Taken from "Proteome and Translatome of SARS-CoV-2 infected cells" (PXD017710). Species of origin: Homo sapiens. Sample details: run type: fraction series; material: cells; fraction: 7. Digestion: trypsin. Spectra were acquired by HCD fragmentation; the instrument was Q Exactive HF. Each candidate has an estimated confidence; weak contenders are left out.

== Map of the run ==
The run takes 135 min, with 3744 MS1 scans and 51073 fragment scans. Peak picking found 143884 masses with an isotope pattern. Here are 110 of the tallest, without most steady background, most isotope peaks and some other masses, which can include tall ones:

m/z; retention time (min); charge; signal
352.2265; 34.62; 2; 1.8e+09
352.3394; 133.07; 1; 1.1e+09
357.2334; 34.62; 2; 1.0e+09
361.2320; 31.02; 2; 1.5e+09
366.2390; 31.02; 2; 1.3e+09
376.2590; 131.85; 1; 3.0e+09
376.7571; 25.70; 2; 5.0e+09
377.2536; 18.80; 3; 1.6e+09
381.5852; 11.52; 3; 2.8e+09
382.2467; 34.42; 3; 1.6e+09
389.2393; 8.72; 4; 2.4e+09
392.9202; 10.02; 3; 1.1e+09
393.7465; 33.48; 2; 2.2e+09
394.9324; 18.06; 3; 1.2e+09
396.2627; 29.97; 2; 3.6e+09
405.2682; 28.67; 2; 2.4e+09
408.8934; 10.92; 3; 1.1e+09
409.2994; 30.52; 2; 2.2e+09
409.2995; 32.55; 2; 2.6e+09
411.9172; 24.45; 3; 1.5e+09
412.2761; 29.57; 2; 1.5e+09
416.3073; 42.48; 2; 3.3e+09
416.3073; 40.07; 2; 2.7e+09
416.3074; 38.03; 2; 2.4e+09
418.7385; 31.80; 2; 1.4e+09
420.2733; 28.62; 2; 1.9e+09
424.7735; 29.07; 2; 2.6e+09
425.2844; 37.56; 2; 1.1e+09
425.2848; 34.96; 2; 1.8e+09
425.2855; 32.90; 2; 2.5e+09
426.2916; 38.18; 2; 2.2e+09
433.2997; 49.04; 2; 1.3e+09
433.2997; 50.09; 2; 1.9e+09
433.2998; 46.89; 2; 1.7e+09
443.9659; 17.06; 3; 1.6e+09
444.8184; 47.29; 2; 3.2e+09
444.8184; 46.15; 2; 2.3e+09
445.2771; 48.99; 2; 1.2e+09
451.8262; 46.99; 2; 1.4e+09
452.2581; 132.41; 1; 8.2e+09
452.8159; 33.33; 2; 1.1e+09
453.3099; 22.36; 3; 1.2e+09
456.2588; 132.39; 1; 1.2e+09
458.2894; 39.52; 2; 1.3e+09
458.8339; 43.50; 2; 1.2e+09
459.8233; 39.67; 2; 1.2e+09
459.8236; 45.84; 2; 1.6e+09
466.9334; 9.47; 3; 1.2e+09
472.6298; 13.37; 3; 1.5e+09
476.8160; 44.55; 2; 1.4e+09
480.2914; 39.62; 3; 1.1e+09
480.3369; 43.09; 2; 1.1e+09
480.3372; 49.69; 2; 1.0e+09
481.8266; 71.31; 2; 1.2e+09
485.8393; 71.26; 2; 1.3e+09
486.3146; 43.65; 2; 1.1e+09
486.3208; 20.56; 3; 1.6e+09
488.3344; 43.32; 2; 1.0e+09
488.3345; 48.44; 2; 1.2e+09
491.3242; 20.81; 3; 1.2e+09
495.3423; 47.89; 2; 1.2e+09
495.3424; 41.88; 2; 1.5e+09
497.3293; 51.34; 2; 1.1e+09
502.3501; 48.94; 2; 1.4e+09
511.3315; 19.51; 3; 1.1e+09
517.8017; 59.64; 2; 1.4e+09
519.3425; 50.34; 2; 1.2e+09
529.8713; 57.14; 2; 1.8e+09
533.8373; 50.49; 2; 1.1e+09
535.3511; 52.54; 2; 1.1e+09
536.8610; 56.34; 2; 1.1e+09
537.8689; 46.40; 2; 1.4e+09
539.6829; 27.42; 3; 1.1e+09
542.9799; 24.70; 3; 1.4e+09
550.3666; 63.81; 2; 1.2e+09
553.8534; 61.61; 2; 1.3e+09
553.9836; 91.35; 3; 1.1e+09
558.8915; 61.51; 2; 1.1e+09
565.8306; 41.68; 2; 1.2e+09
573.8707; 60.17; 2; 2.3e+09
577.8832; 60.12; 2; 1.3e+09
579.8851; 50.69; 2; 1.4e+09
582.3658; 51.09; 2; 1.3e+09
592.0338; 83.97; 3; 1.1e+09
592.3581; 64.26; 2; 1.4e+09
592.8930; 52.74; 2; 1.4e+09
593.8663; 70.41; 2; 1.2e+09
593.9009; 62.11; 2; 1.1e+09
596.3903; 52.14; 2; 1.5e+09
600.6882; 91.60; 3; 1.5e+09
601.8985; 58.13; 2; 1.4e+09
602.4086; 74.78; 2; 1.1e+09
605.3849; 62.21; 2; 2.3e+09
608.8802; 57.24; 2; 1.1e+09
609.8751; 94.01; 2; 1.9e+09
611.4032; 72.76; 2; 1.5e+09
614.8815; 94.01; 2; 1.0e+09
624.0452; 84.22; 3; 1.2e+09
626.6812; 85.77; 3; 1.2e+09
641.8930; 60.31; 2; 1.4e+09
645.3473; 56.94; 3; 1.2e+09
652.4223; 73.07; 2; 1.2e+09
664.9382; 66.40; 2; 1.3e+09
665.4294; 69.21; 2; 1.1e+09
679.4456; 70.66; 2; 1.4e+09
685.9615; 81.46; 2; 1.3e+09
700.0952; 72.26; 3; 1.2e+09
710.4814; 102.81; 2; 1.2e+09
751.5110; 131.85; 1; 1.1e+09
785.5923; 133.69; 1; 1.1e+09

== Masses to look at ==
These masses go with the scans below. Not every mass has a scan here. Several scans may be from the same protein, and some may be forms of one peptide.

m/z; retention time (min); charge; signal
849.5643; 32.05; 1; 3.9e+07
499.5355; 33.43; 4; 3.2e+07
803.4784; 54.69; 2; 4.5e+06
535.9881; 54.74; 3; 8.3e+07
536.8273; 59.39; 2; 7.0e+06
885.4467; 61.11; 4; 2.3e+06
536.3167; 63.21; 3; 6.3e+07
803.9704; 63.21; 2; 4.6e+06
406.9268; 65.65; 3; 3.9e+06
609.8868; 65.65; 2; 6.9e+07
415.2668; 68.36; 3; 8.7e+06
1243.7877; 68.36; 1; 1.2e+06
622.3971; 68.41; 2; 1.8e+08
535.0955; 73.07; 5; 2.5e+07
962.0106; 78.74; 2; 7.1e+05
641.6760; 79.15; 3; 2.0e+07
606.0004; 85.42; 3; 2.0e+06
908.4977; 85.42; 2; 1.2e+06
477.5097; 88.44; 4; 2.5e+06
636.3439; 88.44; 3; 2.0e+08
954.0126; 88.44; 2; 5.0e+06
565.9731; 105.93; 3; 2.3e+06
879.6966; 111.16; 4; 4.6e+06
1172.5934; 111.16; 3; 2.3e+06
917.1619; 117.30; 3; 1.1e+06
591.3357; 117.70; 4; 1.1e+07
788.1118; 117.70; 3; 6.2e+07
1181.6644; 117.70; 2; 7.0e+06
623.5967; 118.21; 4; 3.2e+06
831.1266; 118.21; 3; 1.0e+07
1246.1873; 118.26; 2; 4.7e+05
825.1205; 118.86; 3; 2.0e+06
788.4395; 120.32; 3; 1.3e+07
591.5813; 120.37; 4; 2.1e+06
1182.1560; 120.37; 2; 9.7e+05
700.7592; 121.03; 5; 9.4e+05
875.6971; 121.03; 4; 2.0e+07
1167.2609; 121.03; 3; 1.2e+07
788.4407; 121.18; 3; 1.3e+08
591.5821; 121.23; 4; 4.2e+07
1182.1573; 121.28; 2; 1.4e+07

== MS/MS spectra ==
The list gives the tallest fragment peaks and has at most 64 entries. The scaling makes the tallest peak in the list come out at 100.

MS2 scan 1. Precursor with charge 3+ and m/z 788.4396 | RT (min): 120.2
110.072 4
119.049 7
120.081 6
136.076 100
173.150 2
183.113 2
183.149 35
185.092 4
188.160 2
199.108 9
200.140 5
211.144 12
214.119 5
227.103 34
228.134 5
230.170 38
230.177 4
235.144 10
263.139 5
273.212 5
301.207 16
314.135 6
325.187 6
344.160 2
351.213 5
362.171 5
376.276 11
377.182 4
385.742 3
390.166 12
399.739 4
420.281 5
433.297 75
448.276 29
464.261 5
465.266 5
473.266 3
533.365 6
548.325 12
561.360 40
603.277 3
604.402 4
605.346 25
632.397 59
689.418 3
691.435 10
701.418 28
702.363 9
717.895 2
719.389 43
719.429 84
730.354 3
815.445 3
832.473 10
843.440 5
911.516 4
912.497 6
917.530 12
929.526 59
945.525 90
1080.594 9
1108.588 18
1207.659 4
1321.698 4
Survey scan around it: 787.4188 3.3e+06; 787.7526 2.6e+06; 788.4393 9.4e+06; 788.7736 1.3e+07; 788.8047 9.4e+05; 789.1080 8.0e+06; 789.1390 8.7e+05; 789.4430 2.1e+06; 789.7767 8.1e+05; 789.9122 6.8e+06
Suggested sequence: [TMT6plex]-AFLASPEYVNLPINGN[Deamidated]GK[TMT6plex]
Conf.: 99%
Could also be: nothing close
Source protein: Glutathione S-transferase P (GSTP1, P09211)
Assigned peaks: 376.276 y1, 433.297 y2, 548.325 y3, 605.346 y4, 719.389 y5, 832.473 y6, 929.526 y7, 465.266 y7(2+), 301.207 b1, 448.276 b2, 561.360 b3, 632.397 b4, 719.429 b5, 945.525 b7, 1108.588 b8, 1207.659 b9, 1321.698 b10, 702.363 y5-NH3, 815.445 y6-NH3, 912.497 y7-NH3, 701.418 b5-H2O, 273.212 a1, 420.281 a2, 533.365 a3, 604.402 a4, 691.435 a5, 917.530 a7, 1080.594 a8, 183.149 internal LP-CO, 185.092 internal SP, 199.108 internal PE-CO, 200.140 internal NL-CO, 211.144 internal LP, 214.119 internal VN, 227.103 internal PE, 228.134 internal NL, 235.144 internal YV-CO, 263.139 internal YV, 314.135 internal SPE, 325.187 internal NLP, 377.182 internal YVN, 390.166 internal PEY, 603.277 internal PEYVN, 120.081 imm. F, 136.076 imm. Y, 230.170 cleaved tag

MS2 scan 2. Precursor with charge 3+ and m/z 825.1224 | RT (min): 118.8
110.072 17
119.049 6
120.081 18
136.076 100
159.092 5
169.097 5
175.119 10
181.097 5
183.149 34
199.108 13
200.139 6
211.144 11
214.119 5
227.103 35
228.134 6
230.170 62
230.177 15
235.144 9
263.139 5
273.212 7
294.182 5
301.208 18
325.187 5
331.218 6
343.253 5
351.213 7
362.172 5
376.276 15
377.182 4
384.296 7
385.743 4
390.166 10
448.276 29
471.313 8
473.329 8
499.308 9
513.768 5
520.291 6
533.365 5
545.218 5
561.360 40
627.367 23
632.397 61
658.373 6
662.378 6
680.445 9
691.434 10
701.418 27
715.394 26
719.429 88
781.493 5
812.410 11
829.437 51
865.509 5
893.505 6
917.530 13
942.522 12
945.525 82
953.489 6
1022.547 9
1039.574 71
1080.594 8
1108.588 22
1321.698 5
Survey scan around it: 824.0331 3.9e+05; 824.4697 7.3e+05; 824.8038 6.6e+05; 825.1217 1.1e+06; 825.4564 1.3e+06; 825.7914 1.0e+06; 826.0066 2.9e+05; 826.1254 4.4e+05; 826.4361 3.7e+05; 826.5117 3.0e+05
Against scan 1, the neutral mass is about 110.05 Da heavier. The peaks in common include scan 1's b1, b2, b3, b4, b5, b7, b8 and b10. Moved by the same mass: scan 1's y3 to 658.373 (y4 here), y4 to 715.394 (y5 here), y5 to 829.437 (y6 here), y6 to 942.522 (y7 here), y7 to 1039.574 (y8 here).
Suggested sequence: [TMT6plex]-AFLASPEYVNLPINGNGK[TMT6plex]Q[Ammonia-loss]
Conf.: 55%
Could also be: [TMT6plex]-AFLASPEYVNLPINGN[Ammonia-loss]GK[TMT6plex]Q, probability 10%
Source protein: Glutathione S-transferase P (GSTP1, P09211), if the peptide is right
Assigned peaks for the leading candidate: 658.373 y4, 715.394 y5, 829.437 y6, 942.522 y7, 1039.574 y8, 520.291 y8(2+), 301.208 b1, 448.276 b2, 561.360 b3, 632.397 b4, 719.429 b5, 945.525 b7, 1108.588 b8, 1321.698 b10, 812.410 y6-NH3, 1022.547 y8-NH3, 701.418 b5-H2O, 273.212 a1, 533.365 a3, 691.434 a5, 917.530 a7, 1080.594 a8, 183.149 internal LP-CO, 199.108 internal PE-CO, 200.139 internal NL-CO, 211.144 internal LP, 214.119 internal VN, 227.103 internal PE, 228.134 internal NL, 235.144 internal YV-CO, 263.139 internal YV, 325.187 internal NLP, 377.182 internal YVN, 390.166 internal PEY, 120.081 imm. F, 136.076 imm. Y, 230.170 cleaved tag

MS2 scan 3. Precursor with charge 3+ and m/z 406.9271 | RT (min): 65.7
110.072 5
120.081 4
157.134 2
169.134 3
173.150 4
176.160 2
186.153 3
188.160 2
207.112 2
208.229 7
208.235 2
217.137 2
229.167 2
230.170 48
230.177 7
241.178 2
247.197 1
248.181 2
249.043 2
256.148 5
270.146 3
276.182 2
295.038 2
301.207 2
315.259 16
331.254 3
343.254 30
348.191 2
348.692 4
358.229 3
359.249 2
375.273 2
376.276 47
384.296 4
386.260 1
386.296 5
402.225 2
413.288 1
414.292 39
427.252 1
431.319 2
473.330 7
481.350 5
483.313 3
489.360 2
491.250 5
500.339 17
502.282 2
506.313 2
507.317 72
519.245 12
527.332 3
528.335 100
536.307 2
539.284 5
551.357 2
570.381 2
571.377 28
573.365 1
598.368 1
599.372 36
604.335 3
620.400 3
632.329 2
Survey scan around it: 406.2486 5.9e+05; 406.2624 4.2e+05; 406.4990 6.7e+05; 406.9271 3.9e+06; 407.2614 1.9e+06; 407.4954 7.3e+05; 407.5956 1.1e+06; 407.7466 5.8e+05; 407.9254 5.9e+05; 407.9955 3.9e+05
Suggested sequence: [TMT6plex]-IANAIMK[TMT6plex]
Conf.: 99%
Could also be: nothing close
Source protein: Fumarate hydratase, mitochondrial (FH, P07954)
Assigned peaks: 376.276 y1, 507.317 y2, 620.400 y3, 343.254 b1, 414.292 b2, 528.335 b3, 599.372 b4, 359.249 y1-NH3, 315.259 a1, 386.296 a2, 500.339 a3, 571.377 a4, 230.170 cleaved tag

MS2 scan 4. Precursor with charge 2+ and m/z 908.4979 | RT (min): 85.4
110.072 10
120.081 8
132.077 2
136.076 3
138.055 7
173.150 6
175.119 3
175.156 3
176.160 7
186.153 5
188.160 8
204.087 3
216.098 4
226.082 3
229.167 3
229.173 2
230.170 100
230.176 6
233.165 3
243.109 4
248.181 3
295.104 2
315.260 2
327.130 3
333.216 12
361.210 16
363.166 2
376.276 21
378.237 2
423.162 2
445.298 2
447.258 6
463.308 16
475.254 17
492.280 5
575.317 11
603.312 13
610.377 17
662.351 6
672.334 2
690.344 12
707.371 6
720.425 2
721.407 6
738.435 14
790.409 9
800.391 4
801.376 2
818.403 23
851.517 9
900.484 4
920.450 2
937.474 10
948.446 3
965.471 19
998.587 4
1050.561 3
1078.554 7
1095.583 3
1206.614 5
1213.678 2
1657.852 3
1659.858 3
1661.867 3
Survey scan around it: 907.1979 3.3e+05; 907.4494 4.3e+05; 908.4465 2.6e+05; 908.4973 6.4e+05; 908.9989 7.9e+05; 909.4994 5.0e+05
Suggested sequence: [TMT6plex]-MNQSQFIQFSK[TMT6plex]
Conf.: 99%
Could also be: nothing close
Source protein: TBC1 domain family member 8B (TBC1D8B, Q0IIM8)
Assigned peaks: 376.276 y1, 463.308 y2, 610.377 y3, 738.435 y4, 851.517 y5, 998.587 y6, 1213.678 y8, 361.210 b1, 475.254 b2, 603.312 b3, 690.344 b4, 818.403 b5, 965.471 b6, 1078.554 b7, 1206.614 b8, 445.298 y2-H2O, 720.425 y4-H2O, 721.407 y4-NH3, 672.334 b4-H2O, 800.391 b5-H2O, 801.376 b5-NH3, 948.446 b6-NH3, 333.216 a1, 447.258 a2, 575.317 a3, 662.351 a4, 790.409 a5, 937.474 a6, 1050.561 a7, 216.098 internal QS, 243.109 internal NQ, 363.166 internal SQF, 120.081 imm. F, 230.170 cleaved tag

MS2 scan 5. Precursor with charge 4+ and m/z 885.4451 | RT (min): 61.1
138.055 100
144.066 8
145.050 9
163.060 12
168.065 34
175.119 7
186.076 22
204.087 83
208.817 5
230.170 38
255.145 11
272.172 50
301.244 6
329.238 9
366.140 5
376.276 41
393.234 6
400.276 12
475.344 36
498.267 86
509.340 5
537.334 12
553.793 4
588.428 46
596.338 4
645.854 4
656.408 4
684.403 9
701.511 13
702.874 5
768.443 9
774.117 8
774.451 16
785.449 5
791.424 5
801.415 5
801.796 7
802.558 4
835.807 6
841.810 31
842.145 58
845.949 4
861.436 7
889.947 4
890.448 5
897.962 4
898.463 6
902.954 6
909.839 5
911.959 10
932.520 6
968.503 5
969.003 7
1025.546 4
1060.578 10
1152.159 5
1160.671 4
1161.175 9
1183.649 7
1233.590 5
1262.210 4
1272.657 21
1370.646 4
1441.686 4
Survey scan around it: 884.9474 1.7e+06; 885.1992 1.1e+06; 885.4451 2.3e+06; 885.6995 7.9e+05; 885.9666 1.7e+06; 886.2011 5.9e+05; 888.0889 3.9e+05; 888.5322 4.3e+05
Suggested sequence: [TMT6plex]-YTGTRPSNLAN[Glycan:HexNAc2Hex5]NTILVK[TMT6plex] picked at isotope +2
Conf.: 90%
Could also be: nothing close
Source protein: UDP-glucuronosyltransferase 1A6 (UGT1A6, P19224) (or a close relative)
Assigned peaks: 376.276 y1, 475.344 y2, 588.428 y3, 701.511 y4, 802.558 y5, 393.234 b1, 553.793 b8(2+), 645.854 b10(2+), 702.874 b11(2+), 791.424 b5-NH3, 801.415 b13-H2O(2+), 138.055 HexNAc fragment oxonium, 144.066 HexNAc fragment oxonium, 168.065 HexNAc-2H2O oxonium, 186.076 HexNAc-H2O oxonium, 204.087 HexNAc oxonium, 366.140 HexHexNAc oxonium, 774.117 Y0(3+), 841.810 Y1(3+), 1160.671 Y0(2+), 1262.210 Y1(2+), 230.170 cleaved tag, 774.451 Y0(3+) iso1, 842.145 Y1(3+) iso1, 1161.175 Y0(2+) iso1

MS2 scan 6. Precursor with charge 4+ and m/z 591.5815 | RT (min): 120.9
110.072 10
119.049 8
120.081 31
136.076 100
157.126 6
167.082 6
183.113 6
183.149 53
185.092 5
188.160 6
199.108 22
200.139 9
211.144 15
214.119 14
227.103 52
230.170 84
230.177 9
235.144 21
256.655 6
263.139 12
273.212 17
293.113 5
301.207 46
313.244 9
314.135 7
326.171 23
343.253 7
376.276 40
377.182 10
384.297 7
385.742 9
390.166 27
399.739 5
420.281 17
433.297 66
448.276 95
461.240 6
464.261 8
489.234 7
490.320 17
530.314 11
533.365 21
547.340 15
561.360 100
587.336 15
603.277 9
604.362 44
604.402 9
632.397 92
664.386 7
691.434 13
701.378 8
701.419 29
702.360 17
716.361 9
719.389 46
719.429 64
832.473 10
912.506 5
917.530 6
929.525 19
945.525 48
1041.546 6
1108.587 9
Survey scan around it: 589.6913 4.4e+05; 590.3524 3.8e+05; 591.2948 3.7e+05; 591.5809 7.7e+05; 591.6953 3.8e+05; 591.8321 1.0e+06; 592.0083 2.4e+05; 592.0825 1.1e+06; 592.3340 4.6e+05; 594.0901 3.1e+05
Same neutral mass as scan 1, at another charge. A modification may sit on another residue here, which would move the fragments between the two sites. The peaks in common include that scan's b5, b7, b8, y1, y2, y5, y6 and y7.
Suggested sequence: [TMT6plex]-AFLASPEYVNLPIN[Deamidated]GNGK[TMT6plex]
Conf.: 99%
Could also be: nothing close
Source protein: Glutathione S-transferase P (GSTP1, P09211)
Assigned peaks: 376.276 y1, 433.297 y2, 547.340 y3, 604.362 y4, 719.389 y5, 832.473 y6, 929.525 y7, 301.207 b1, 448.276 b2, 561.360 b3, 632.397 b4, 719.429 b5, 945.525 b7, 1108.587 b8, 530.314 y3-NH3, 702.360 y5-NH3, 912.506 y7-NH3, 701.378 y11-NH3(2+), 701.419 b5-H2O, 273.212 a1, 420.281 a2, 533.365 a3, 604.402 a4, 691.434 a5, 917.530 a7, 167.082 internal SP-H2O, 183.149 internal LP-CO, 185.092 internal SP, 199.108 internal PE-CO, 211.144 internal LP, 214.119 internal VN, 227.103 internal PE, 235.144 internal YV-CO, 263.139 internal YV, 293.113 internal EY, 314.135 internal SPE, 326.171 internal PIN[Deamidated], 377.182 internal YVN, 390.166 internal PEY, 489.234 internal PEYV, 603.277 internal PEYVN, 716.361 internal PEYVNL, 120.081 imm. F, 136.076 imm. Y, 230.170 cleaved tag

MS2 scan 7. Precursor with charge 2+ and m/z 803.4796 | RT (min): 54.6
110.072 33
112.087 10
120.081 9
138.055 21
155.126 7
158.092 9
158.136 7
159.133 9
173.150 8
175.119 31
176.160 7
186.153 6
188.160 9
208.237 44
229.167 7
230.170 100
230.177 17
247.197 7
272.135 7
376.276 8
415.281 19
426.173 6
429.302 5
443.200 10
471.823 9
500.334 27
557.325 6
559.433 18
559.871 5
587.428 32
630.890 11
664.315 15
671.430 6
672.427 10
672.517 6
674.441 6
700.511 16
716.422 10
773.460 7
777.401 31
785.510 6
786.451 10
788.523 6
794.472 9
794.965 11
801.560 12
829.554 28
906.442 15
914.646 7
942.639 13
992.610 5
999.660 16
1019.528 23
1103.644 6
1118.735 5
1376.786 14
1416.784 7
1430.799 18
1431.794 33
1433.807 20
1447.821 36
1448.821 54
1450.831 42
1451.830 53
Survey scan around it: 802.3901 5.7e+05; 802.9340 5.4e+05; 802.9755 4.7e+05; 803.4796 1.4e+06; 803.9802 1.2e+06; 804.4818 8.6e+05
Suggested sequence: [TMT6plex]-K[TMT6plex]LEIGFNGNR
Conf.: 99%
Could also be: nothing close
Source protein: Transmembrane 9 superfamily member 3 (TM9SF3, Q9HD45)
Assigned peaks: 175.119 y1, 664.315 y6, 777.401 y7, 906.442 y8, 1019.528 y9, 587.428 b1, 700.511 b2, 829.554 b3, 942.639 b4, 999.660 b5, 500.334 b5(2+), 630.890 b7(2+), 716.422 b9(2+), 158.092 y1-NH3, 272.135 y2-NH3, 443.200 y4-NH3, 559.433 a1, 672.517 a2, 801.560 a3, 914.646 a4, 794.472 prec-H2O(2+), 794.965 prec-NH3(2+), 112.087 imm. R-NH3, 120.081 imm. F, 230.170 cleaved tag

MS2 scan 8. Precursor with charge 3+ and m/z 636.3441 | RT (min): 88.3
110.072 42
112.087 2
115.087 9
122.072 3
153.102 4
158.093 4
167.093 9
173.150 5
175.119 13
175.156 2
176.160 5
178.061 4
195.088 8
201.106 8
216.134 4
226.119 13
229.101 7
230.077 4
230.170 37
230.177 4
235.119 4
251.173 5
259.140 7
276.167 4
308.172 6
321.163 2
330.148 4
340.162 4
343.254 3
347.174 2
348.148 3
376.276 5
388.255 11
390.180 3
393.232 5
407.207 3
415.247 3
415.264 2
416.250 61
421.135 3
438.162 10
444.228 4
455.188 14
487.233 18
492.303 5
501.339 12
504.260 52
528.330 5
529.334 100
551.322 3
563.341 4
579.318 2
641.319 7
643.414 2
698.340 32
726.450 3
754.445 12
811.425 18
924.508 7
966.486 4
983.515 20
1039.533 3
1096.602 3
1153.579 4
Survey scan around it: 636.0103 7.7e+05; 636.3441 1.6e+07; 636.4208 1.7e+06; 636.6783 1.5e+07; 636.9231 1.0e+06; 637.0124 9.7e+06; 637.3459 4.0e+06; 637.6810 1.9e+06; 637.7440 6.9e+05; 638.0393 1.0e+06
Suggested sequence: [TMT6plex]-WLPQNDLLGHPMTR
Conf.: 99%
Could also be: nothing close
Source protein: UDP-glucuronosyltransferase 1A6 (UGT1A6, P19224) (or a close relative)
Assigned peaks: 175.119 y1, 276.167 y2, 407.207 y3, 504.260 y4, 641.319 y5, 321.163 y5(2+), 698.340 y6, 811.425 y7, 924.508 y8, 1039.533 y9, 1153.579 y10, 416.250 b1, 529.334 b2, 754.445 b4, 983.515 b6, 1096.602 b7, 158.093 y1-NH3, 259.140 y2-NH3, 390.180 y3-NH3, 487.233 y4-NH3, 966.486 b6-NH3, 388.255 a1, 501.339 a2, 726.450 a4, 167.093 internal GH-CO, 195.088 internal GH, 201.106 internal PM-CO, 226.119 internal PQ, 229.101 internal PM, 230.077 internal ND, 235.119 internal HP, 308.172 internal LGH, 330.148 internal PMT, 340.162 internal PQN, 455.188 internal PQND, 110.072 imm. H, 112.087 imm. R-NH3, 230.170 cleaved tag

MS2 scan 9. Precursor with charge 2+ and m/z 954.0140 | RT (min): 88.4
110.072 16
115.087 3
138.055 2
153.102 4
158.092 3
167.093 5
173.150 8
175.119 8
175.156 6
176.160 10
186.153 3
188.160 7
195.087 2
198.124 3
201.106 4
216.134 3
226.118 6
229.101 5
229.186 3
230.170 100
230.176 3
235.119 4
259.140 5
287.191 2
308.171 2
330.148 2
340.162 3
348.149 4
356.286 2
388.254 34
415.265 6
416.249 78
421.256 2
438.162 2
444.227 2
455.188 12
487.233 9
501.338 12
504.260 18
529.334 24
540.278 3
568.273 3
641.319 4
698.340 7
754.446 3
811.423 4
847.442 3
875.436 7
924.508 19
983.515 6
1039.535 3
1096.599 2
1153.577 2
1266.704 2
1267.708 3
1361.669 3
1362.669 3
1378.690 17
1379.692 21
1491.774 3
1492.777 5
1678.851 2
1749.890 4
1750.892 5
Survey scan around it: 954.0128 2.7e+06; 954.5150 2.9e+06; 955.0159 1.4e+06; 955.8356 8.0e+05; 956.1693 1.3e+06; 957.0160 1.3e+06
Same neutral mass as scan 8, at another charge and at about the same time. The peaks in common include that scan's y1, y4, y5, y6, y7, y8, y9 and y10.
Suggested sequence: [TMT6plex]-WLPQNDLLGHPMTR
Conf.: 99%
Could also be: nothing close
Source protein: UDP-glucuronosyltransferase 1A6 (UGT1A6, P19224) (or a close relative)
Assigned peaks: 175.119 y1, 504.260 y4, 641.319 y5, 698.340 y6, 811.423 y7, 924.508 y8, 1039.535 y9, 1153.577 y10, 1378.690 y12, 1491.774 y13, 416.249 b1, 529.334 b2, 754.446 b4, 983.515 b6, 1096.599 b7, 1266.704 b9, 158.092 y1-NH3, 259.140 y2-NH3, 487.233 y4-NH3, 1361.669 y12-NH3, 388.254 a1, 501.338 a2, 167.093 internal GH-CO, 195.087 internal GH, 198.124 internal PQ-CO, 201.106 internal PM-CO, 226.118 internal PQ, 229.101 internal PM, 235.119 internal HP, 308.171 internal LGH, 330.148 internal PMT, 340.162 internal PQN, 421.256 internal LLGH, 455.188 internal PQND, 568.273 internal PQNDL, 110.072 imm. H, 230.170 cleaved tag, 1267.708 b9 iso1, 1362.669 y12-NH3 iso1, 1379.692 y12 iso1, 1492.777 y13 iso1

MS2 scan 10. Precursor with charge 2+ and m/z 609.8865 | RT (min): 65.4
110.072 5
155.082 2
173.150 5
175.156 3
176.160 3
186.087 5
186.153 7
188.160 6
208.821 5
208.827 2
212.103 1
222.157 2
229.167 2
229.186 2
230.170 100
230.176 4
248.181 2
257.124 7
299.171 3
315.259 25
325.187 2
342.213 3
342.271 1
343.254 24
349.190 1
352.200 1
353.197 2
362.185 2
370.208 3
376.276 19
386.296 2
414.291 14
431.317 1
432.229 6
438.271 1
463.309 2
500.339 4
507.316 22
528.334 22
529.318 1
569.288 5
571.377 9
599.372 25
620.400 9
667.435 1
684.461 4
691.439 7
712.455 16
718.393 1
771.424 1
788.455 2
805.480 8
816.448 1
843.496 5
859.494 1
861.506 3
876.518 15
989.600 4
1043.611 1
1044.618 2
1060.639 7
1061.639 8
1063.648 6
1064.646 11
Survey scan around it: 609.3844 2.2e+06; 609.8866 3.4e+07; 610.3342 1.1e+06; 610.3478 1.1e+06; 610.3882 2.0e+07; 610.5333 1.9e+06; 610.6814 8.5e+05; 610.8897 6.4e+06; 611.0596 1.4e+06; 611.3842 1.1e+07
Same neutral mass as scan 3, in a different charge state and at about the same time. Recurring here: that scan's b1, b2, b3, b4, y1, y2 and y3.
Suggested sequence: [TMT6plex]-IANAIMK[TMT6plex]
Conf.: 99%
Could also be: nothing close
Source protein: Fumarate hydratase, mitochondrial (FH, P07954)
Assigned peaks: 376.276 y1, 507.316 y2, 620.400 y3, 691.439 y4, 805.480 y5, 876.518 y6, 343.254 b1, 414.291 b2, 528.334 b3, 599.372 b4, 712.455 b5, 843.496 b6, 788.455 y5-NH3, 859.494 y6-NH3, 315.259 a1, 386.296 a2, 500.339 a3, 571.377 a4, 684.461 a5, 186.087 internal AN, 257.124 internal ANA, 299.171 internal NAI, 370.208 internal ANAI, 230.170 cleaved tag

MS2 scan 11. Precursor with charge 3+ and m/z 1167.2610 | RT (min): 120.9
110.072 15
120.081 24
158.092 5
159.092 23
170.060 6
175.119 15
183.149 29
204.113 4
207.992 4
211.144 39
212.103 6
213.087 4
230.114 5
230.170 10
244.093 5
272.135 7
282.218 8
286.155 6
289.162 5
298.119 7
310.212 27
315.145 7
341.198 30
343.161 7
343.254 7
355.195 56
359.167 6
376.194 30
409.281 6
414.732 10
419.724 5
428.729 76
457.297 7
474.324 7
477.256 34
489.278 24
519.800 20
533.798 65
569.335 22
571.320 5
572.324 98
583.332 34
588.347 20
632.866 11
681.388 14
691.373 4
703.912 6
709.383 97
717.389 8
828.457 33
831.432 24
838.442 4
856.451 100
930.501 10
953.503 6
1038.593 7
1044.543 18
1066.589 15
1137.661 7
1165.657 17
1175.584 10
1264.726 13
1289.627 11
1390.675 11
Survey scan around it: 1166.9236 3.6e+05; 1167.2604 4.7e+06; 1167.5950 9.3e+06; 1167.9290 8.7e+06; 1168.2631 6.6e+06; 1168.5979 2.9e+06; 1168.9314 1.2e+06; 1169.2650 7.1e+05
Suggested sequence: [TMT6plex]-LNDHFPLVVWQTGSGTQTNMNVNEVISNR
Conf.: 99%
Could also be: nothing close
Source protein: Fumarate hydratase, mitochondrial (FH, P07954)
Assigned peaks: 175.119 y1, 289.162 y2, 376.194 y3, 489.278 y4, 588.347 y5, 717.389 y6, 831.432 y7, 930.501 y8, 1044.543 y9, 1175.584 y10, 1289.627 y11, 1390.675 y12, 343.254 b1, 457.297 b2, 572.324 b3, 709.383 b4, 355.195 b4(2+), 856.451 b5, 428.729 b5(2+), 953.503 b6, 477.256 b6(2+), 1066.589 b7, 533.798 b7(2+), 1165.657 b8, 583.332 b8(2+), 1264.726 b9, 632.866 b9(2+), 158.092 y1-NH3, 272.135 y2-NH3, 359.167 y3-NH3, 571.320 y5-NH3, 691.373 b4-H2O, 838.442 b5-H2O, 419.724 b5-H2O(2+), 681.388 a4, 828.457 a5, 1038.593 a7, 1137.661 a8, 183.149 internal PL-CO, 211.144 internal PL, 212.103 internal QT-H2O, 230.114 internal QT, 244.093 internal NE, 286.155 internal VW, 310.212 internal PLV, 315.145 internal WQ, 343.161 internal VNE, 409.281 internal PLVV, 110.072 imm. H, 120.081 imm. F, 159.092 imm. W, 230.170 cleaved tag

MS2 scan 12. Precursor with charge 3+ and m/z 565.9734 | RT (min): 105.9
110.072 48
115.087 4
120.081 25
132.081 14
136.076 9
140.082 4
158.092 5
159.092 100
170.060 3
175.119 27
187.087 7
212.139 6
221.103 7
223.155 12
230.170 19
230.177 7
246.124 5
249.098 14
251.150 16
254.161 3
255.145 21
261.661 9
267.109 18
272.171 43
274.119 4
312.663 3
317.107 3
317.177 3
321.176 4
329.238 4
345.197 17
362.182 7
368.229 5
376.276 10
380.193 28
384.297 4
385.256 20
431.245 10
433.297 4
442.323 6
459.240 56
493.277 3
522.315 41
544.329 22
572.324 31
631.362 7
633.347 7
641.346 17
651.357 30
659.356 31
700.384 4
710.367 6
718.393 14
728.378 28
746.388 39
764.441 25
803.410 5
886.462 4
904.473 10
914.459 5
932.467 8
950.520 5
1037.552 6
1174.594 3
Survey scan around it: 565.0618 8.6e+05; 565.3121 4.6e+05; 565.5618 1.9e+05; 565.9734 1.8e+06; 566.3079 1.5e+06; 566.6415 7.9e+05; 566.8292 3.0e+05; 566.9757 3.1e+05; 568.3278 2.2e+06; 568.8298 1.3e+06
Suggested sequence: [TMT6plex]-DNLSSWLEHLPR
Conf.: 99%
Could also be: nothing close
Source protein: Envoplakin (EVPL, Q92817)
Assigned peaks: 175.119 y1, 272.171 y2, 385.256 y3, 522.315 y4, 261.661 y4(2+), 651.357 y5, 764.441 y6, 950.520 y7, 1037.552 y8, 345.197 b1, 459.240 b2, 572.324 b3, 659.356 b4, 746.388 b5, 932.467 b6, 1174.594 b8, 158.092 y1-NH3, 254.161 y2-H2O, 255.145 y2-NH3, 368.229 y3-NH3, 633.347 y5-H2O, 317.177 y5-H2O(2+), 641.346 b4-H2O, 728.378 b5-H2O, 914.459 b6-H2O, 431.245 a2, 544.329 a3, 631.362 a4, 718.393 a5, 904.473 a6, 223.155 internal HL-CO, 246.124 internal SW-CO, 249.098 internal EH-H2O, 251.150 internal HL, 267.109 internal EH, 274.119 internal SW, 362.182 internal LEH-H2O, 380.193 internal LEH, 493.277 internal LEHL, 110.072 imm. H, 159.092 imm. W, 230.170 cleaved tag

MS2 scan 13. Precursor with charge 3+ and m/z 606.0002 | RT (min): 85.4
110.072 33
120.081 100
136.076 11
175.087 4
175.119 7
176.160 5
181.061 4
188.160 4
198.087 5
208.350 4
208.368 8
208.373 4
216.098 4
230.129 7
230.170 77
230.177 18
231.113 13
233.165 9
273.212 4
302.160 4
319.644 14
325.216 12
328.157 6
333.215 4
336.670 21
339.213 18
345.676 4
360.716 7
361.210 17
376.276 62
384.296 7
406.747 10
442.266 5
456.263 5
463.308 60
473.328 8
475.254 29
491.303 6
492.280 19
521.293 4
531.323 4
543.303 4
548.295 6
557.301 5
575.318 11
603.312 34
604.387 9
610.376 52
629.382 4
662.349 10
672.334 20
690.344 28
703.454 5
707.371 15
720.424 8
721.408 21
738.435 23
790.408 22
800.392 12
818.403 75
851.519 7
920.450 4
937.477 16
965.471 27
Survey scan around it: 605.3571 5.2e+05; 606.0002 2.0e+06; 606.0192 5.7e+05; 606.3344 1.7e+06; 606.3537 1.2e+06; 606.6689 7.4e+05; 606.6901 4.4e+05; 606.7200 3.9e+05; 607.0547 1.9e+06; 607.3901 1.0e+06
The same neutral mass as scan 4, in a different charge state and at about the same time. Recurring here: that scan's b4, b5, b6, y1, y2, y3, y4 and y5.
Suggested sequence: [TMT6plex]-MNQSQFIQFSK[TMT6plex]
Conf.: 99%
Could also be: nothing close
Source protein: TBC1 domain family member 8B (TBC1D8B, Q0IIM8)
Assigned peaks: 376.276 y1, 463.308 y2, 610.376 y3, 738.435 y4, 851.519 y5, 361.210 b1, 475.254 b2, 603.312 b3, 690.344 b4, 818.403 b5, 965.471 b6, 720.424 y4-H2O, 721.408 y4-NH3, 360.716 y4-H2O(2+), 672.334 b4-H2O, 800.392 b5-H2O, 333.215 a1, 575.318 a3, 662.349 a4, 790.408 a5, 937.477 a6, 198.087 internal QS-H2O, 216.098 internal QS, 120.081 imm. F, 230.170 cleaved tag

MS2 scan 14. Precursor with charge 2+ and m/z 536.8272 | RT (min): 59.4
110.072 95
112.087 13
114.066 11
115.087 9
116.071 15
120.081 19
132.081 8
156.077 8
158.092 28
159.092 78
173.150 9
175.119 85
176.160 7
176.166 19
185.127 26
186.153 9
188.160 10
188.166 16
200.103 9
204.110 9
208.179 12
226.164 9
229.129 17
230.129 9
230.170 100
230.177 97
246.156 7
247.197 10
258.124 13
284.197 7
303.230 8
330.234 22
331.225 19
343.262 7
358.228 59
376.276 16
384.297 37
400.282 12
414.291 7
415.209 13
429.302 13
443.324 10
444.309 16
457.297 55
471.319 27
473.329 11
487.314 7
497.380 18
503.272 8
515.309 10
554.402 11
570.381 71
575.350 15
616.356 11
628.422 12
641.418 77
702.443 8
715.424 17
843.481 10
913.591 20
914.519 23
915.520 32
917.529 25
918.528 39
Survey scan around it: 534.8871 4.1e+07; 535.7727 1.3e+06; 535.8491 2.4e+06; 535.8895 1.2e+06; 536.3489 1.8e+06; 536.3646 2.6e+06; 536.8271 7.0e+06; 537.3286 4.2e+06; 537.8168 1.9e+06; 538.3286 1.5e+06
Suggested sequence: [TMT6plex]-QVLAWAR
Conf.: 99%
Could also be: nothing close
Source protein: Envoplakin (EVPL, Q92817)
Assigned peaks: 175.119 y1, 246.156 y2, 503.272 y4, 616.356 y5, 715.424 y6, 358.228 b1, 457.297 b2, 570.381 b3, 641.418 b4, 158.092 y1-NH3, 229.129 y2-NH3, 415.209 y3-NH3, 330.234 a1, 429.302 a2, 284.197 internal VLA, 112.087 imm. R-NH3, 159.092 imm. W, 230.170 cleaved tag

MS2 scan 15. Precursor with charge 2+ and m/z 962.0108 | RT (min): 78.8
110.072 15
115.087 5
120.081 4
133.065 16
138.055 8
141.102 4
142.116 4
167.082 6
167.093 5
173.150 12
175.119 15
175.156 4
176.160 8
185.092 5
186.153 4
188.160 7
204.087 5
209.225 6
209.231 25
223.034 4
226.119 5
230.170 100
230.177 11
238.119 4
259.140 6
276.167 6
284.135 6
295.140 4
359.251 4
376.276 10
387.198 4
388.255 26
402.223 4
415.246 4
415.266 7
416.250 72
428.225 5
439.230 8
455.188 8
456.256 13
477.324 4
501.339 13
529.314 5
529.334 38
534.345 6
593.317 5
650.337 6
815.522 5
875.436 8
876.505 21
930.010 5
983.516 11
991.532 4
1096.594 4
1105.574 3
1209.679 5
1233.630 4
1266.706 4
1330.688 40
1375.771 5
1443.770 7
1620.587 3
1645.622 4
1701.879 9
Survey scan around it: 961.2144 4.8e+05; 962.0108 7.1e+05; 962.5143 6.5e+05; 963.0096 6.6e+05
Relative to scan 9, this peptide measures about 15.99 Da heavier. The peaks in common include that scan's b1, b2, b6, b7, b9 and y1.
Suggested sequence: [TMT6plex]-WLPQNDLLGHPM[Oxidation]TR
Conf.: 99%
Could also be: nothing close
Source protein: UDP-glucuronosyltransferase 1A6 (UGT1A6, P19224) (or a close relative)
Assigned peaks: 175.119 y1, 276.167 y2, 416.250 b1, 529.334 b2, 983.516 b6, 1096.594 b7, 1209.679 b8, 1266.706 b9, 259.140 y2-NH3, 456.256 y4-CH4SO, 593.317 y5-CH4SO, 650.337 y6-CH4SO, 876.505 y8-CH4SO, 991.532 y9-CH4SO, 1105.574 y10-CH4SO, 1233.630 y11-CH4SO, 1330.688 y12-CH4SO, 1443.770 y13-CH4SO, 388.255 a1, 501.339 a2, 930.010 prec-CH4SO(2+), 455.188 internal PQND, 110.072 imm. H, 230.170 cleaved tag

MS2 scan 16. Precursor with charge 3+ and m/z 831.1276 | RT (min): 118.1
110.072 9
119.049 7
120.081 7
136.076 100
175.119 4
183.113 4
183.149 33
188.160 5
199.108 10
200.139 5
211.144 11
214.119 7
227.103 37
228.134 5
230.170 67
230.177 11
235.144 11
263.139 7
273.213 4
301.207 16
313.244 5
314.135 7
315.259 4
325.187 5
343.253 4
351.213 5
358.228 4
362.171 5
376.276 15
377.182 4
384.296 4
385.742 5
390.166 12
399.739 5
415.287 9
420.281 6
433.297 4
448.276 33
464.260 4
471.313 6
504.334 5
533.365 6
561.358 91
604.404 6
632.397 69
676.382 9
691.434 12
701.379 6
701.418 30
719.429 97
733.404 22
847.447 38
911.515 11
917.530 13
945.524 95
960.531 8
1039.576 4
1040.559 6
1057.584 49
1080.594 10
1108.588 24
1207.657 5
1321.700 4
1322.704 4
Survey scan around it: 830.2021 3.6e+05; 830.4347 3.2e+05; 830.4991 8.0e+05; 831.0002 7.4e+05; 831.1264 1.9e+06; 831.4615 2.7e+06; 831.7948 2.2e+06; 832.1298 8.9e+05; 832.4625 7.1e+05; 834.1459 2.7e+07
Relative to scan 1, this peptide measures about 128.06 Da heavier. Recurring here: scan 1's b2, b3, b4, b5, b7, b8, b9 and b10. Moved by the same mass: scan 1's y1 to 504.334 (y2 here), y3 to 676.382 (y4 here), y4 to 733.404 (y5 here), y5 to 847.447 (y6 here), y6 to 960.531 (y7 here).
Suggested sequence: [TMT6plex]-AFLASPEYVNLPINGN[Deamidated]GK[TMT6plex]Q
Conf.: 85%
Could also be: nothing close
Source protein: Glutathione S-transferase P (GSTP1, P09211)
Assigned peaks: 504.334 y2, 676.382 y4, 733.404 y5, 847.447 y6, 960.531 y7, 1057.584 y8, 301.207 b1, 448.276 b2, 561.358 b3, 632.397 b4, 719.429 b5, 945.524 b7, 1108.588 b8, 1207.657 b9, 1321.700 b10, 1040.559 y8-NH3, 701.418 b5-H2O, 273.213 a1, 420.281 a2, 533.365 a3, 604.404 a4, 691.434 a5, 917.530 a7, 1080.594 a8, 183.149 internal LP-CO, 199.108 internal PE-CO, 200.139 internal NL-CO, 211.144 internal LP, 214.119 internal VN, 227.103 internal PE, 228.134 internal NL, 235.144 internal YV-CO, 263.139 internal YV, 314.135 internal SPE, 325.187 internal NLP, 377.182 internal YVN, 390.166 internal PEY, 415.287 internal GK[TMT6plex], 120.081 imm. F, 136.076 imm. Y, 230.170 cleaved tag, 1322.704 b10 iso1

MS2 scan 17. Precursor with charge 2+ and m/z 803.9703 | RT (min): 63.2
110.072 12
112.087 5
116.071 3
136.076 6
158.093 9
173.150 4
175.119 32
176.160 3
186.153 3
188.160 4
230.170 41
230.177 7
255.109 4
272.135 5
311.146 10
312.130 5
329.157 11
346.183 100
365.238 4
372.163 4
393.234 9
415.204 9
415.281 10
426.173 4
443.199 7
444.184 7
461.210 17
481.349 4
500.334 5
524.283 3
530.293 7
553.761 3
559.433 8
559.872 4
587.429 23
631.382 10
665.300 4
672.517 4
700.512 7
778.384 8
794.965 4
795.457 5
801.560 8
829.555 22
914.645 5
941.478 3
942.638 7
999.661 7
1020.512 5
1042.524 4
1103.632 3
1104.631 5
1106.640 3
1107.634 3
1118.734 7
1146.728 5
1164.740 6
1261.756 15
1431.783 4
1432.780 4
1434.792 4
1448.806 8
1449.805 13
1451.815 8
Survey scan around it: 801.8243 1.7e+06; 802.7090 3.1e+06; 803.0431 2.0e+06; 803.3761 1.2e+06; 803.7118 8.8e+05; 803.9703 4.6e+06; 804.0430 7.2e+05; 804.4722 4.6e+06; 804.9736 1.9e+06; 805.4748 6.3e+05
Against scan 7, this peptide measures about 0.98 Da heavier. Shared peaks include that scan's b1, b2, b3, b4, b5, b5(2+) and y1. Shifted by that mass, divided by the ion's charge: scan 7's b7(2+) to 631.382, y6 to 665.300, y7 to 778.384, y9 to 1020.512.
Suggested sequence: [TMT6plex]-K[TMT6plex]LEIGFN[Deamidated]GNR
Conf.: 99%
Could also be: nothing close
Source protein: Transmembrane 9 superfamily member 3 (TM9SF3, Q9HD45)
Assigned peaks: 175.119 y1, 346.183 y3, 461.210 y4, 665.300 y6, 778.384 y7, 1020.512 y9, 587.429 b1, 700.512 b2, 829.555 b3, 942.638 b4, 999.661 b5, 500.334 b5(2+), 1146.728 b6, 1261.756 b7, 631.382 b7(2+), 158.093 y1-NH3, 272.135 y2-NH3, 329.157 y3-NH3, 443.199 y4-H2O, 444.184 y4-NH3, 559.433 a1, 672.517 a2, 801.560 a3, 914.645 a4, 1118.734 a6, 794.965 prec-H2O(2+), 795.457 prec-NH3(2+), 112.087 imm. R-NH3, 230.170 cleaved tag

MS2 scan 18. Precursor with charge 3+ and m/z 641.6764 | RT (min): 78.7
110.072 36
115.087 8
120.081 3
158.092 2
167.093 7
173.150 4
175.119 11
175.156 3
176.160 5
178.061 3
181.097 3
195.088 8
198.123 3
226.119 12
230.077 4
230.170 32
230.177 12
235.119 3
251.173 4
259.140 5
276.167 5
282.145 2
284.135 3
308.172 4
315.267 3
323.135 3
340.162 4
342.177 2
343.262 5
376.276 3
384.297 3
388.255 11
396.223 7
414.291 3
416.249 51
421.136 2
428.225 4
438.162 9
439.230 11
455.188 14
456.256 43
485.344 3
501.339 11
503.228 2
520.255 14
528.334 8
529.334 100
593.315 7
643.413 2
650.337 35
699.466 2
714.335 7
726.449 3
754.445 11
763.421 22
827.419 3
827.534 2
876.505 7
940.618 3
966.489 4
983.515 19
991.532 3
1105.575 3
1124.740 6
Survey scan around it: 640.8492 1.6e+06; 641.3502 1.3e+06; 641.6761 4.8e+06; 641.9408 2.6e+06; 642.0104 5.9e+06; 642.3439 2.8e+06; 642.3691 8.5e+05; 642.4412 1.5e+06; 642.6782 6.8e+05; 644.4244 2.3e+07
Same neutral mass as scan 15, in a different charge state and at about the same time. Shared peaks include that scan's b1, b2, b6, y1 and y2.
Suggested sequence: [TMT6plex]-WLPQNDLLGHPM[Oxidation]TR
Conf.: 99%
Could also be: nothing close
Source protein: UDP-glucuronosyltransferase 1A6 (UGT1A6, P19224) (or a close relative)
Assigned peaks: 175.119 y1, 276.167 y2, 520.255 y4, 714.335 y6, 827.419 y7, 416.249 b1, 529.334 b2, 754.445 b4, 983.515 b6, 158.092 y1-NH3, 259.140 y2-NH3, 456.256 y4-CH4SO, 503.228 y4-NH3, 593.315 y5-CH4SO, 650.337 y6-CH4SO, 763.421 y7-CH4SO, 876.505 y8-CH4SO, 991.532 y9-CH4SO, 1105.575 y10-CH4SO, 966.489 b6-NH3, 388.255 a1, 501.339 a2, 726.449 a4, 167.093 internal GH-CO, 195.088 internal GH, 198.123 internal PQ-CO, 226.119 internal PQ, 230.077 internal ND, 235.119 internal HP, 308.172 internal LGH, 340.162 internal PQN, 455.188 internal PQND, 110.072 imm. H, 230.170 cleaved tag

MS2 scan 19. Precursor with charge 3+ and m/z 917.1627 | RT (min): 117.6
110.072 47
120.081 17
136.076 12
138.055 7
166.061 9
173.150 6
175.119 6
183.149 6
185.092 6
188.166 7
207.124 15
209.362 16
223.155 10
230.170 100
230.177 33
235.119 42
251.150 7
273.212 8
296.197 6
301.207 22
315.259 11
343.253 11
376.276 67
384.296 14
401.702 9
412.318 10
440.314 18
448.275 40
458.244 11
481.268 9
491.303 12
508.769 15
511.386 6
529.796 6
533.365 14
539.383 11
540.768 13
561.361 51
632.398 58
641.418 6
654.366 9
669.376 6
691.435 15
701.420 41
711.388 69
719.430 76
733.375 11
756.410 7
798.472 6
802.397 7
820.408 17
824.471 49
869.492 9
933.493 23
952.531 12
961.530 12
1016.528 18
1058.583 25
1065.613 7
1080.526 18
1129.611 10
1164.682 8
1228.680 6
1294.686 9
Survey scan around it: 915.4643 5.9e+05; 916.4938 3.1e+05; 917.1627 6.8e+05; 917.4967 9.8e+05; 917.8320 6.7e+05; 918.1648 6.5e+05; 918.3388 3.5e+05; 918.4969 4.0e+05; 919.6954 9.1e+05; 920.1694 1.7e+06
Suggested sequence: [TMT6plex]-LM[Oxidation]NESLM[Oxidation]LVTALNPHIGYDK[TMT6plex]
Conf.: 99%
Could also be: nothing close
Source protein: Fumarate hydratase, mitochondrial (FH, P07954)
Assigned peaks: 376.276 y1, 491.303 y2, 654.366 y3, 711.388 y4, 824.471 y5, 961.530 y6, 481.268 y6(2+), 1058.583 y7, 529.796 y7(2+), 343.253 b1, 733.375 b4, 820.408 b5, 933.493 b6, 1080.526 b7, 669.376 b4-CH4SO, 756.410 b5-CH4SO, 802.397 b5-H2O, 869.492 b6-CH4SO, 1016.528 b7-CH4SO, 1129.611 b8-CH4SO, 1228.680 b9-CH4SO, 315.259 a1, 110.072 imm. H, 136.076 imm. Y, 230.170 cleaved tag

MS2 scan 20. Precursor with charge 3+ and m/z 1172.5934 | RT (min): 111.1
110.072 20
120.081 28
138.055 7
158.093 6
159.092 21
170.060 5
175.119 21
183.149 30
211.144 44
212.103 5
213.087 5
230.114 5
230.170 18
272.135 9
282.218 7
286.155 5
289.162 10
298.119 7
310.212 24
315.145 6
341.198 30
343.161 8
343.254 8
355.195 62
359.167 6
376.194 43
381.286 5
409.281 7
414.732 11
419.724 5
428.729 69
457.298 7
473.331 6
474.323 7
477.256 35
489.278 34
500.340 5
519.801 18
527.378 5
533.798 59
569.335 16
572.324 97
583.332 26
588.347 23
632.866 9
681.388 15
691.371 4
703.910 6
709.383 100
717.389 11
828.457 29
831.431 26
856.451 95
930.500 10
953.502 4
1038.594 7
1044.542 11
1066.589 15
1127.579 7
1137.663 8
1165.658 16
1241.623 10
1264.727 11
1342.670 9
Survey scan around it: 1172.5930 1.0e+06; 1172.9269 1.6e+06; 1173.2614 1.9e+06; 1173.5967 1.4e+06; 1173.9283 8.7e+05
Relative to scan 11, the neutral mass is about 16.00 Da heavier. The peaks in common include scan 11's y2, y3, y4, y5, y6, y7, y8 and y9.
Suggested sequence: [TMT6plex]-LNDHFPLVVWQTGSGTQTNM[Oxidation]NVNEVISNR
Conf.: 99%
Could also be: nothing close
Source protein: Fumarate hydratase, mitochondrial (FH, P07954)
Assigned peaks: 175.119 y1, 289.162 y2, 376.194 y3, 489.278 y4, 588.347 y5, 717.389 y6, 831.431 y7, 930.500 y8, 1044.542 y9, 343.254 b1, 457.298 b2, 572.324 b3, 709.383 b4, 355.195 b4(2+), 856.451 b5, 428.729 b5(2+), 953.502 b6, 477.256 b6(2+), 1066.589 b7, 533.798 b7(2+), 1165.658 b8, 583.332 b8(2+), 1264.727 b9, 632.866 b9(2+), 158.093 y1-NH3, 272.135 y2-NH3, 359.167 y3-NH3, 1127.579 y10-CH4SO, 1241.623 y11-CH4SO, 1342.670 y12-CH4SO, 691.371 b4-H2O, 419.724 b5-H2O(2+), 681.388 a4, 828.457 a5, 1038.594 a7, 1137.663 a8, 183.149 internal PL-CO, 211.144 internal PL, 212.103 internal QT-H2O, 230.114 internal QT, 286.155 internal VW, 310.212 internal PLV, 315.145 internal WQ, 343.161 internal VNE, 409.281 internal PLVV, 110.072 imm. H, 120.081 imm. F, 159.092 imm. W, 230.170 cleaved tag

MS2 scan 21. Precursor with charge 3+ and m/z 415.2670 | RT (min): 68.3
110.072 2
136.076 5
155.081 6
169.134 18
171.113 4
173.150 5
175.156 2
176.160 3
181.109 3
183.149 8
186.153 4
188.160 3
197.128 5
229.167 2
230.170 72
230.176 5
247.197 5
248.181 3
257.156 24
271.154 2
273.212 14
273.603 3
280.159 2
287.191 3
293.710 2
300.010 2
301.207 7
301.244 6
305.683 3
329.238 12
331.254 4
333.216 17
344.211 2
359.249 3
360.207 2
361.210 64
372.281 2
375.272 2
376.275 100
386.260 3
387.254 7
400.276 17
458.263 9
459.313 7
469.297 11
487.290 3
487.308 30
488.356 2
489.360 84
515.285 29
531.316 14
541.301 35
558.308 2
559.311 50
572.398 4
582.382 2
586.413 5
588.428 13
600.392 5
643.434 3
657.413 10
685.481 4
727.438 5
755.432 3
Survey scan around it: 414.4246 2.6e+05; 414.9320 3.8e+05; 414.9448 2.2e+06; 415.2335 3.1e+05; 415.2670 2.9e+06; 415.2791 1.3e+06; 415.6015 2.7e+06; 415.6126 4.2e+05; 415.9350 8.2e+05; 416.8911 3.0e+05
Suggested sequence: [TMT6plex]-MPTPVIK[TMT6plex]
Conf.: 99%
Could also be: nothing close
Source protein: Fumarate hydratase, mitochondrial (FH, P07954)
Assigned peaks: 376.275 y1, 489.360 y2, 588.428 y3, 685.481 y4, 229.167 y4(3+), 361.210 b1, 458.263 b2, 559.311 b3, 755.432 b5, 359.249 y1-NH3, 541.301 b3-H2O, 333.216 a1, 531.316 a3, 727.438 a5, 169.134 internal PV-CO, 197.128 internal PV, 230.170 cleaved tag

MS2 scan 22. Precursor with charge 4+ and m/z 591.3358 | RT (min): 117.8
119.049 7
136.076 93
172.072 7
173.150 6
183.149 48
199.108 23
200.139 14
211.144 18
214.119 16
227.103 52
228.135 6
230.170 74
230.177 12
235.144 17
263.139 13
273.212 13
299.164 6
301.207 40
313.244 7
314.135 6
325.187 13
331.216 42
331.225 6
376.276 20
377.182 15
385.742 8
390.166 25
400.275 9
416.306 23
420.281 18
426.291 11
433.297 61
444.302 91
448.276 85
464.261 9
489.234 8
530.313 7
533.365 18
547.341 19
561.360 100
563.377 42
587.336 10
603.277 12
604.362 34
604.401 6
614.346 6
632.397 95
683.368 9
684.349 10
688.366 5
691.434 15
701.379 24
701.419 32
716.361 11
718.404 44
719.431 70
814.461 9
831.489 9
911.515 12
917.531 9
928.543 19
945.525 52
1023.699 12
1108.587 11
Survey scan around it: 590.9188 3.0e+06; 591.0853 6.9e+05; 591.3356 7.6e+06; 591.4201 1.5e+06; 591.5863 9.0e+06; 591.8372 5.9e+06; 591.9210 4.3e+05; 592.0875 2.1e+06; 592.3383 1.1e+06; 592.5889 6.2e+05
Against scan 6, the neutral mass is about 0.98 Da lighter. Shared peaks include that scan's b4, b5, b7, b8, y1, y2, y3 and y4. Shifted by that mass: that scan's y5 to 718.404, y6 to 831.489, y7 to 928.543.
Suggested sequence: [TMT6plex]-AFLASPEYVNLPINGNGK[TMT6plex]
Conf.: 99%
Could also be: nothing close
Source protein: Glutathione S-transferase P (GSTP1, P09211)
Assigned peaks: 376.276 y1, 433.297 y2, 547.341 y3, 604.362 y4, 718.404 y5, 831.489 y6, 928.543 y7, 301.207 b1, 448.276 b2, 561.360 b3, 632.397 b4, 719.431 b5, 945.525 b7, 1108.587 b8, 530.313 y3-NH3, 587.336 y4-NH3, 701.379 y5-NH3, 814.461 y6-NH3, 911.515 y7-NH3, 701.419 b5-H2O, 273.212 a1, 420.281 a2, 533.365 a3, 604.401 a4, 691.434 a5, 917.531 a7, 172.072 internal NG, 183.149 internal LP-CO, 199.108 internal PE-CO, 200.139 internal NL-CO, 211.144 internal LP, 214.119 internal VN, 227.103 internal PE, 228.135 internal NL, 235.144 internal YV-CO, 263.139 internal YV, 314.135 internal SPE, 325.187 internal NLP, 377.182 internal YVN, 390.166 internal PEY, 489.234 internal PEYV, 603.277 internal PEYVN, 716.361 internal PEYVNL, 136.076 imm. Y, 230.170 cleaved tag

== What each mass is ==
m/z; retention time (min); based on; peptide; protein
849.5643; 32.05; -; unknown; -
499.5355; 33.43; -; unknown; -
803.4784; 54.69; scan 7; [TMT6plex]-K[TMT6plex]LEIGFNGNR; TM9SF3
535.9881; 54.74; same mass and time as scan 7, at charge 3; [TMT6plex]-K[TMT6plex]LEIGFNGNR; TM9SF3
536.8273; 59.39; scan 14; [TMT6plex]-QVLAWAR; EVPL
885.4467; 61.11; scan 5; [TMT6plex]-YTGTRPSNLAN[Glycan:HexNAc2Hex5]NTILVK[TMT6plex] picked at isotope +2; UGT1A6 (or a close relative)
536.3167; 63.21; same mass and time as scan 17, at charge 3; [TMT6plex]-K[TMT6plex]LEIGFN[Deamidated]GNR; TM9SF3
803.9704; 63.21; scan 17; [TMT6plex]-K[TMT6plex]LEIGFN[Deamidated]GNR; TM9SF3
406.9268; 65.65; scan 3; [TMT6plex]-IANAIMK[TMT6plex]; FH
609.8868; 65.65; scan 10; [TMT6plex]-IANAIMK[TMT6plex]; FH
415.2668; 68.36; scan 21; [TMT6plex]-MPTPVIK[TMT6plex]; FH
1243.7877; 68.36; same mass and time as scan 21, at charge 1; [TMT6plex]-MPTPVIK[TMT6plex]; FH
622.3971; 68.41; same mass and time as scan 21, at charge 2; [TMT6plex]-MPTPVIK[TMT6plex]; FH
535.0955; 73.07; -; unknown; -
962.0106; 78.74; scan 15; [TMT6plex]-WLPQNDLLGHPM[Oxidation]TR; UGT1A6 (or a close relative)
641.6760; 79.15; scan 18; [TMT6plex]-WLPQNDLLGHPM[Oxidation]TR; UGT1A6 (or a close relative)
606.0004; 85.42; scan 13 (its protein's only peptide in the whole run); [TMT6plex]-MNQSQFIQFSK[TMT6plex]; TBC1D8B (rests on one peptide)
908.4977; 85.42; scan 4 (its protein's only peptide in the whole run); [TMT6plex]-MNQSQFIQFSK[TMT6plex]; TBC1D8B (rests on one peptide)
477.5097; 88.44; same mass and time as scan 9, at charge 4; [TMT6plex]-WLPQNDLLGHPMTR; UGT1A6 (or a close relative)
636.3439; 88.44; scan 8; [TMT6plex]-WLPQNDLLGHPMTR; UGT1A6 (or a close relative)
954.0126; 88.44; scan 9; [TMT6plex]-WLPQNDLLGHPMTR; UGT1A6 (or a close relative)
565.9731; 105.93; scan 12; [TMT6plex]-DNLSSWLEHLPR; EVPL
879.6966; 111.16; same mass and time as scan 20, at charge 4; [TMT6plex]-LNDHFPLVVWQTGSGTQTNM[Oxidation]NVNEVISNR; FH
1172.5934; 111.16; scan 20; [TMT6plex]-LNDHFPLVVWQTGSGTQTNM[Oxidation]NVNEVISNR; FH
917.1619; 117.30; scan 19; [TMT6plex]-LM[Oxidation]NESLM[Oxidation]LVTALNPHIGYDK[TMT6plex]; FH
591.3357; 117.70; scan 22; [TMT6plex]-AFLASPEYVNLPINGNGK[TMT6plex]; GSTP1
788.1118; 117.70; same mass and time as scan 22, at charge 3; [TMT6plex]-AFLASPEYVNLPINGNGK[TMT6plex]; GSTP1
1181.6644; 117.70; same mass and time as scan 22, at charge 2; [TMT6plex]-AFLASPEYVNLPINGNGK[TMT6plex]; GSTP1
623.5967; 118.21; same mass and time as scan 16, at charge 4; [TMT6plex]-AFLASPEYVNLPINGN[Deamidated]GK[TMT6plex]Q; GSTP1
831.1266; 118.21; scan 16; [TMT6plex]-AFLASPEYVNLPINGN[Deamidated]GK[TMT6plex]Q; GSTP1
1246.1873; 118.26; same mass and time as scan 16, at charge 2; [TMT6plex]-AFLASPEYVNLPINGN[Deamidated]GK[TMT6plex]Q; GSTP1
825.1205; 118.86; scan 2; [TMT6plex]-AFLASPEYVNLPINGNGK[TMT6plex]Q[Ammonia-loss] (uncertain); GSTP1, if the peptide is right
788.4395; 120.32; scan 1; [TMT6plex]-AFLASPEYVNLPINGN[Deamidated]GK[TMT6plex]; GSTP1
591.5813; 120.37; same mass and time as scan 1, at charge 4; [TMT6plex]-AFLASPEYVNLPINGN[Deamidated]GK[TMT6plex]; GSTP1
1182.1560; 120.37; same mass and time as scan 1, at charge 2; [TMT6plex]-AFLASPEYVNLPINGN[Deamidated]GK[TMT6plex]; GSTP1
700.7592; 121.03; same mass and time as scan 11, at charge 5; [TMT6plex]-LNDHFPLVVWQTGSGTQTNMNVNEVISNR; FH
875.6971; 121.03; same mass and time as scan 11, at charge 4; [TMT6plex]-LNDHFPLVVWQTGSGTQTNMNVNEVISNR; FH
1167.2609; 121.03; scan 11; [TMT6plex]-LNDHFPLVVWQTGSGTQTNMNVNEVISNR; FH
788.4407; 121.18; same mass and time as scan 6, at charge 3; [TMT6plex]-AFLASPEYVNLPIN[Deamidated]GNGK[TMT6plex]; GSTP1
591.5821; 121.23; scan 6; [TMT6plex]-AFLASPEYVNLPIN[Deamidated]GNGK[TMT6plex]; GSTP1
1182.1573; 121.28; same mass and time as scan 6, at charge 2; [TMT6plex]-AFLASPEYVNLPIN[Deamidated]GNGK[TMT6plex]; GSTP1

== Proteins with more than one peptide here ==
- Scans 1, 6, 16 and 22: 2 peptides of Glutathione S-transferase P (GSTP1, P09211). These scans cover residues 192-210 of its 210 residues. Scan 2 may belong here too.
- Scans 3, 10, 11, 19, 20 and 21: 4 peptides of Fumarate hydratase, mitochondrial (FH, P07954). These scans cover residues 88-94, 116-122, 132-160 and 448-467 of its 510 residues.
- Scans 5, 8, 9, 15 and 18: 2 peptides of UDP-glucuronosyltransferase 1A6 (UGT1A6, P19224). These scans cover residues 336-366 of its 532 residues. Each could also come from a close relative.
- Scans 12 and 14: 2 peptides of Envoplakin (EVPL, Q92817). These scans cover residues 544-550 and 760-771 of its 2033 residues.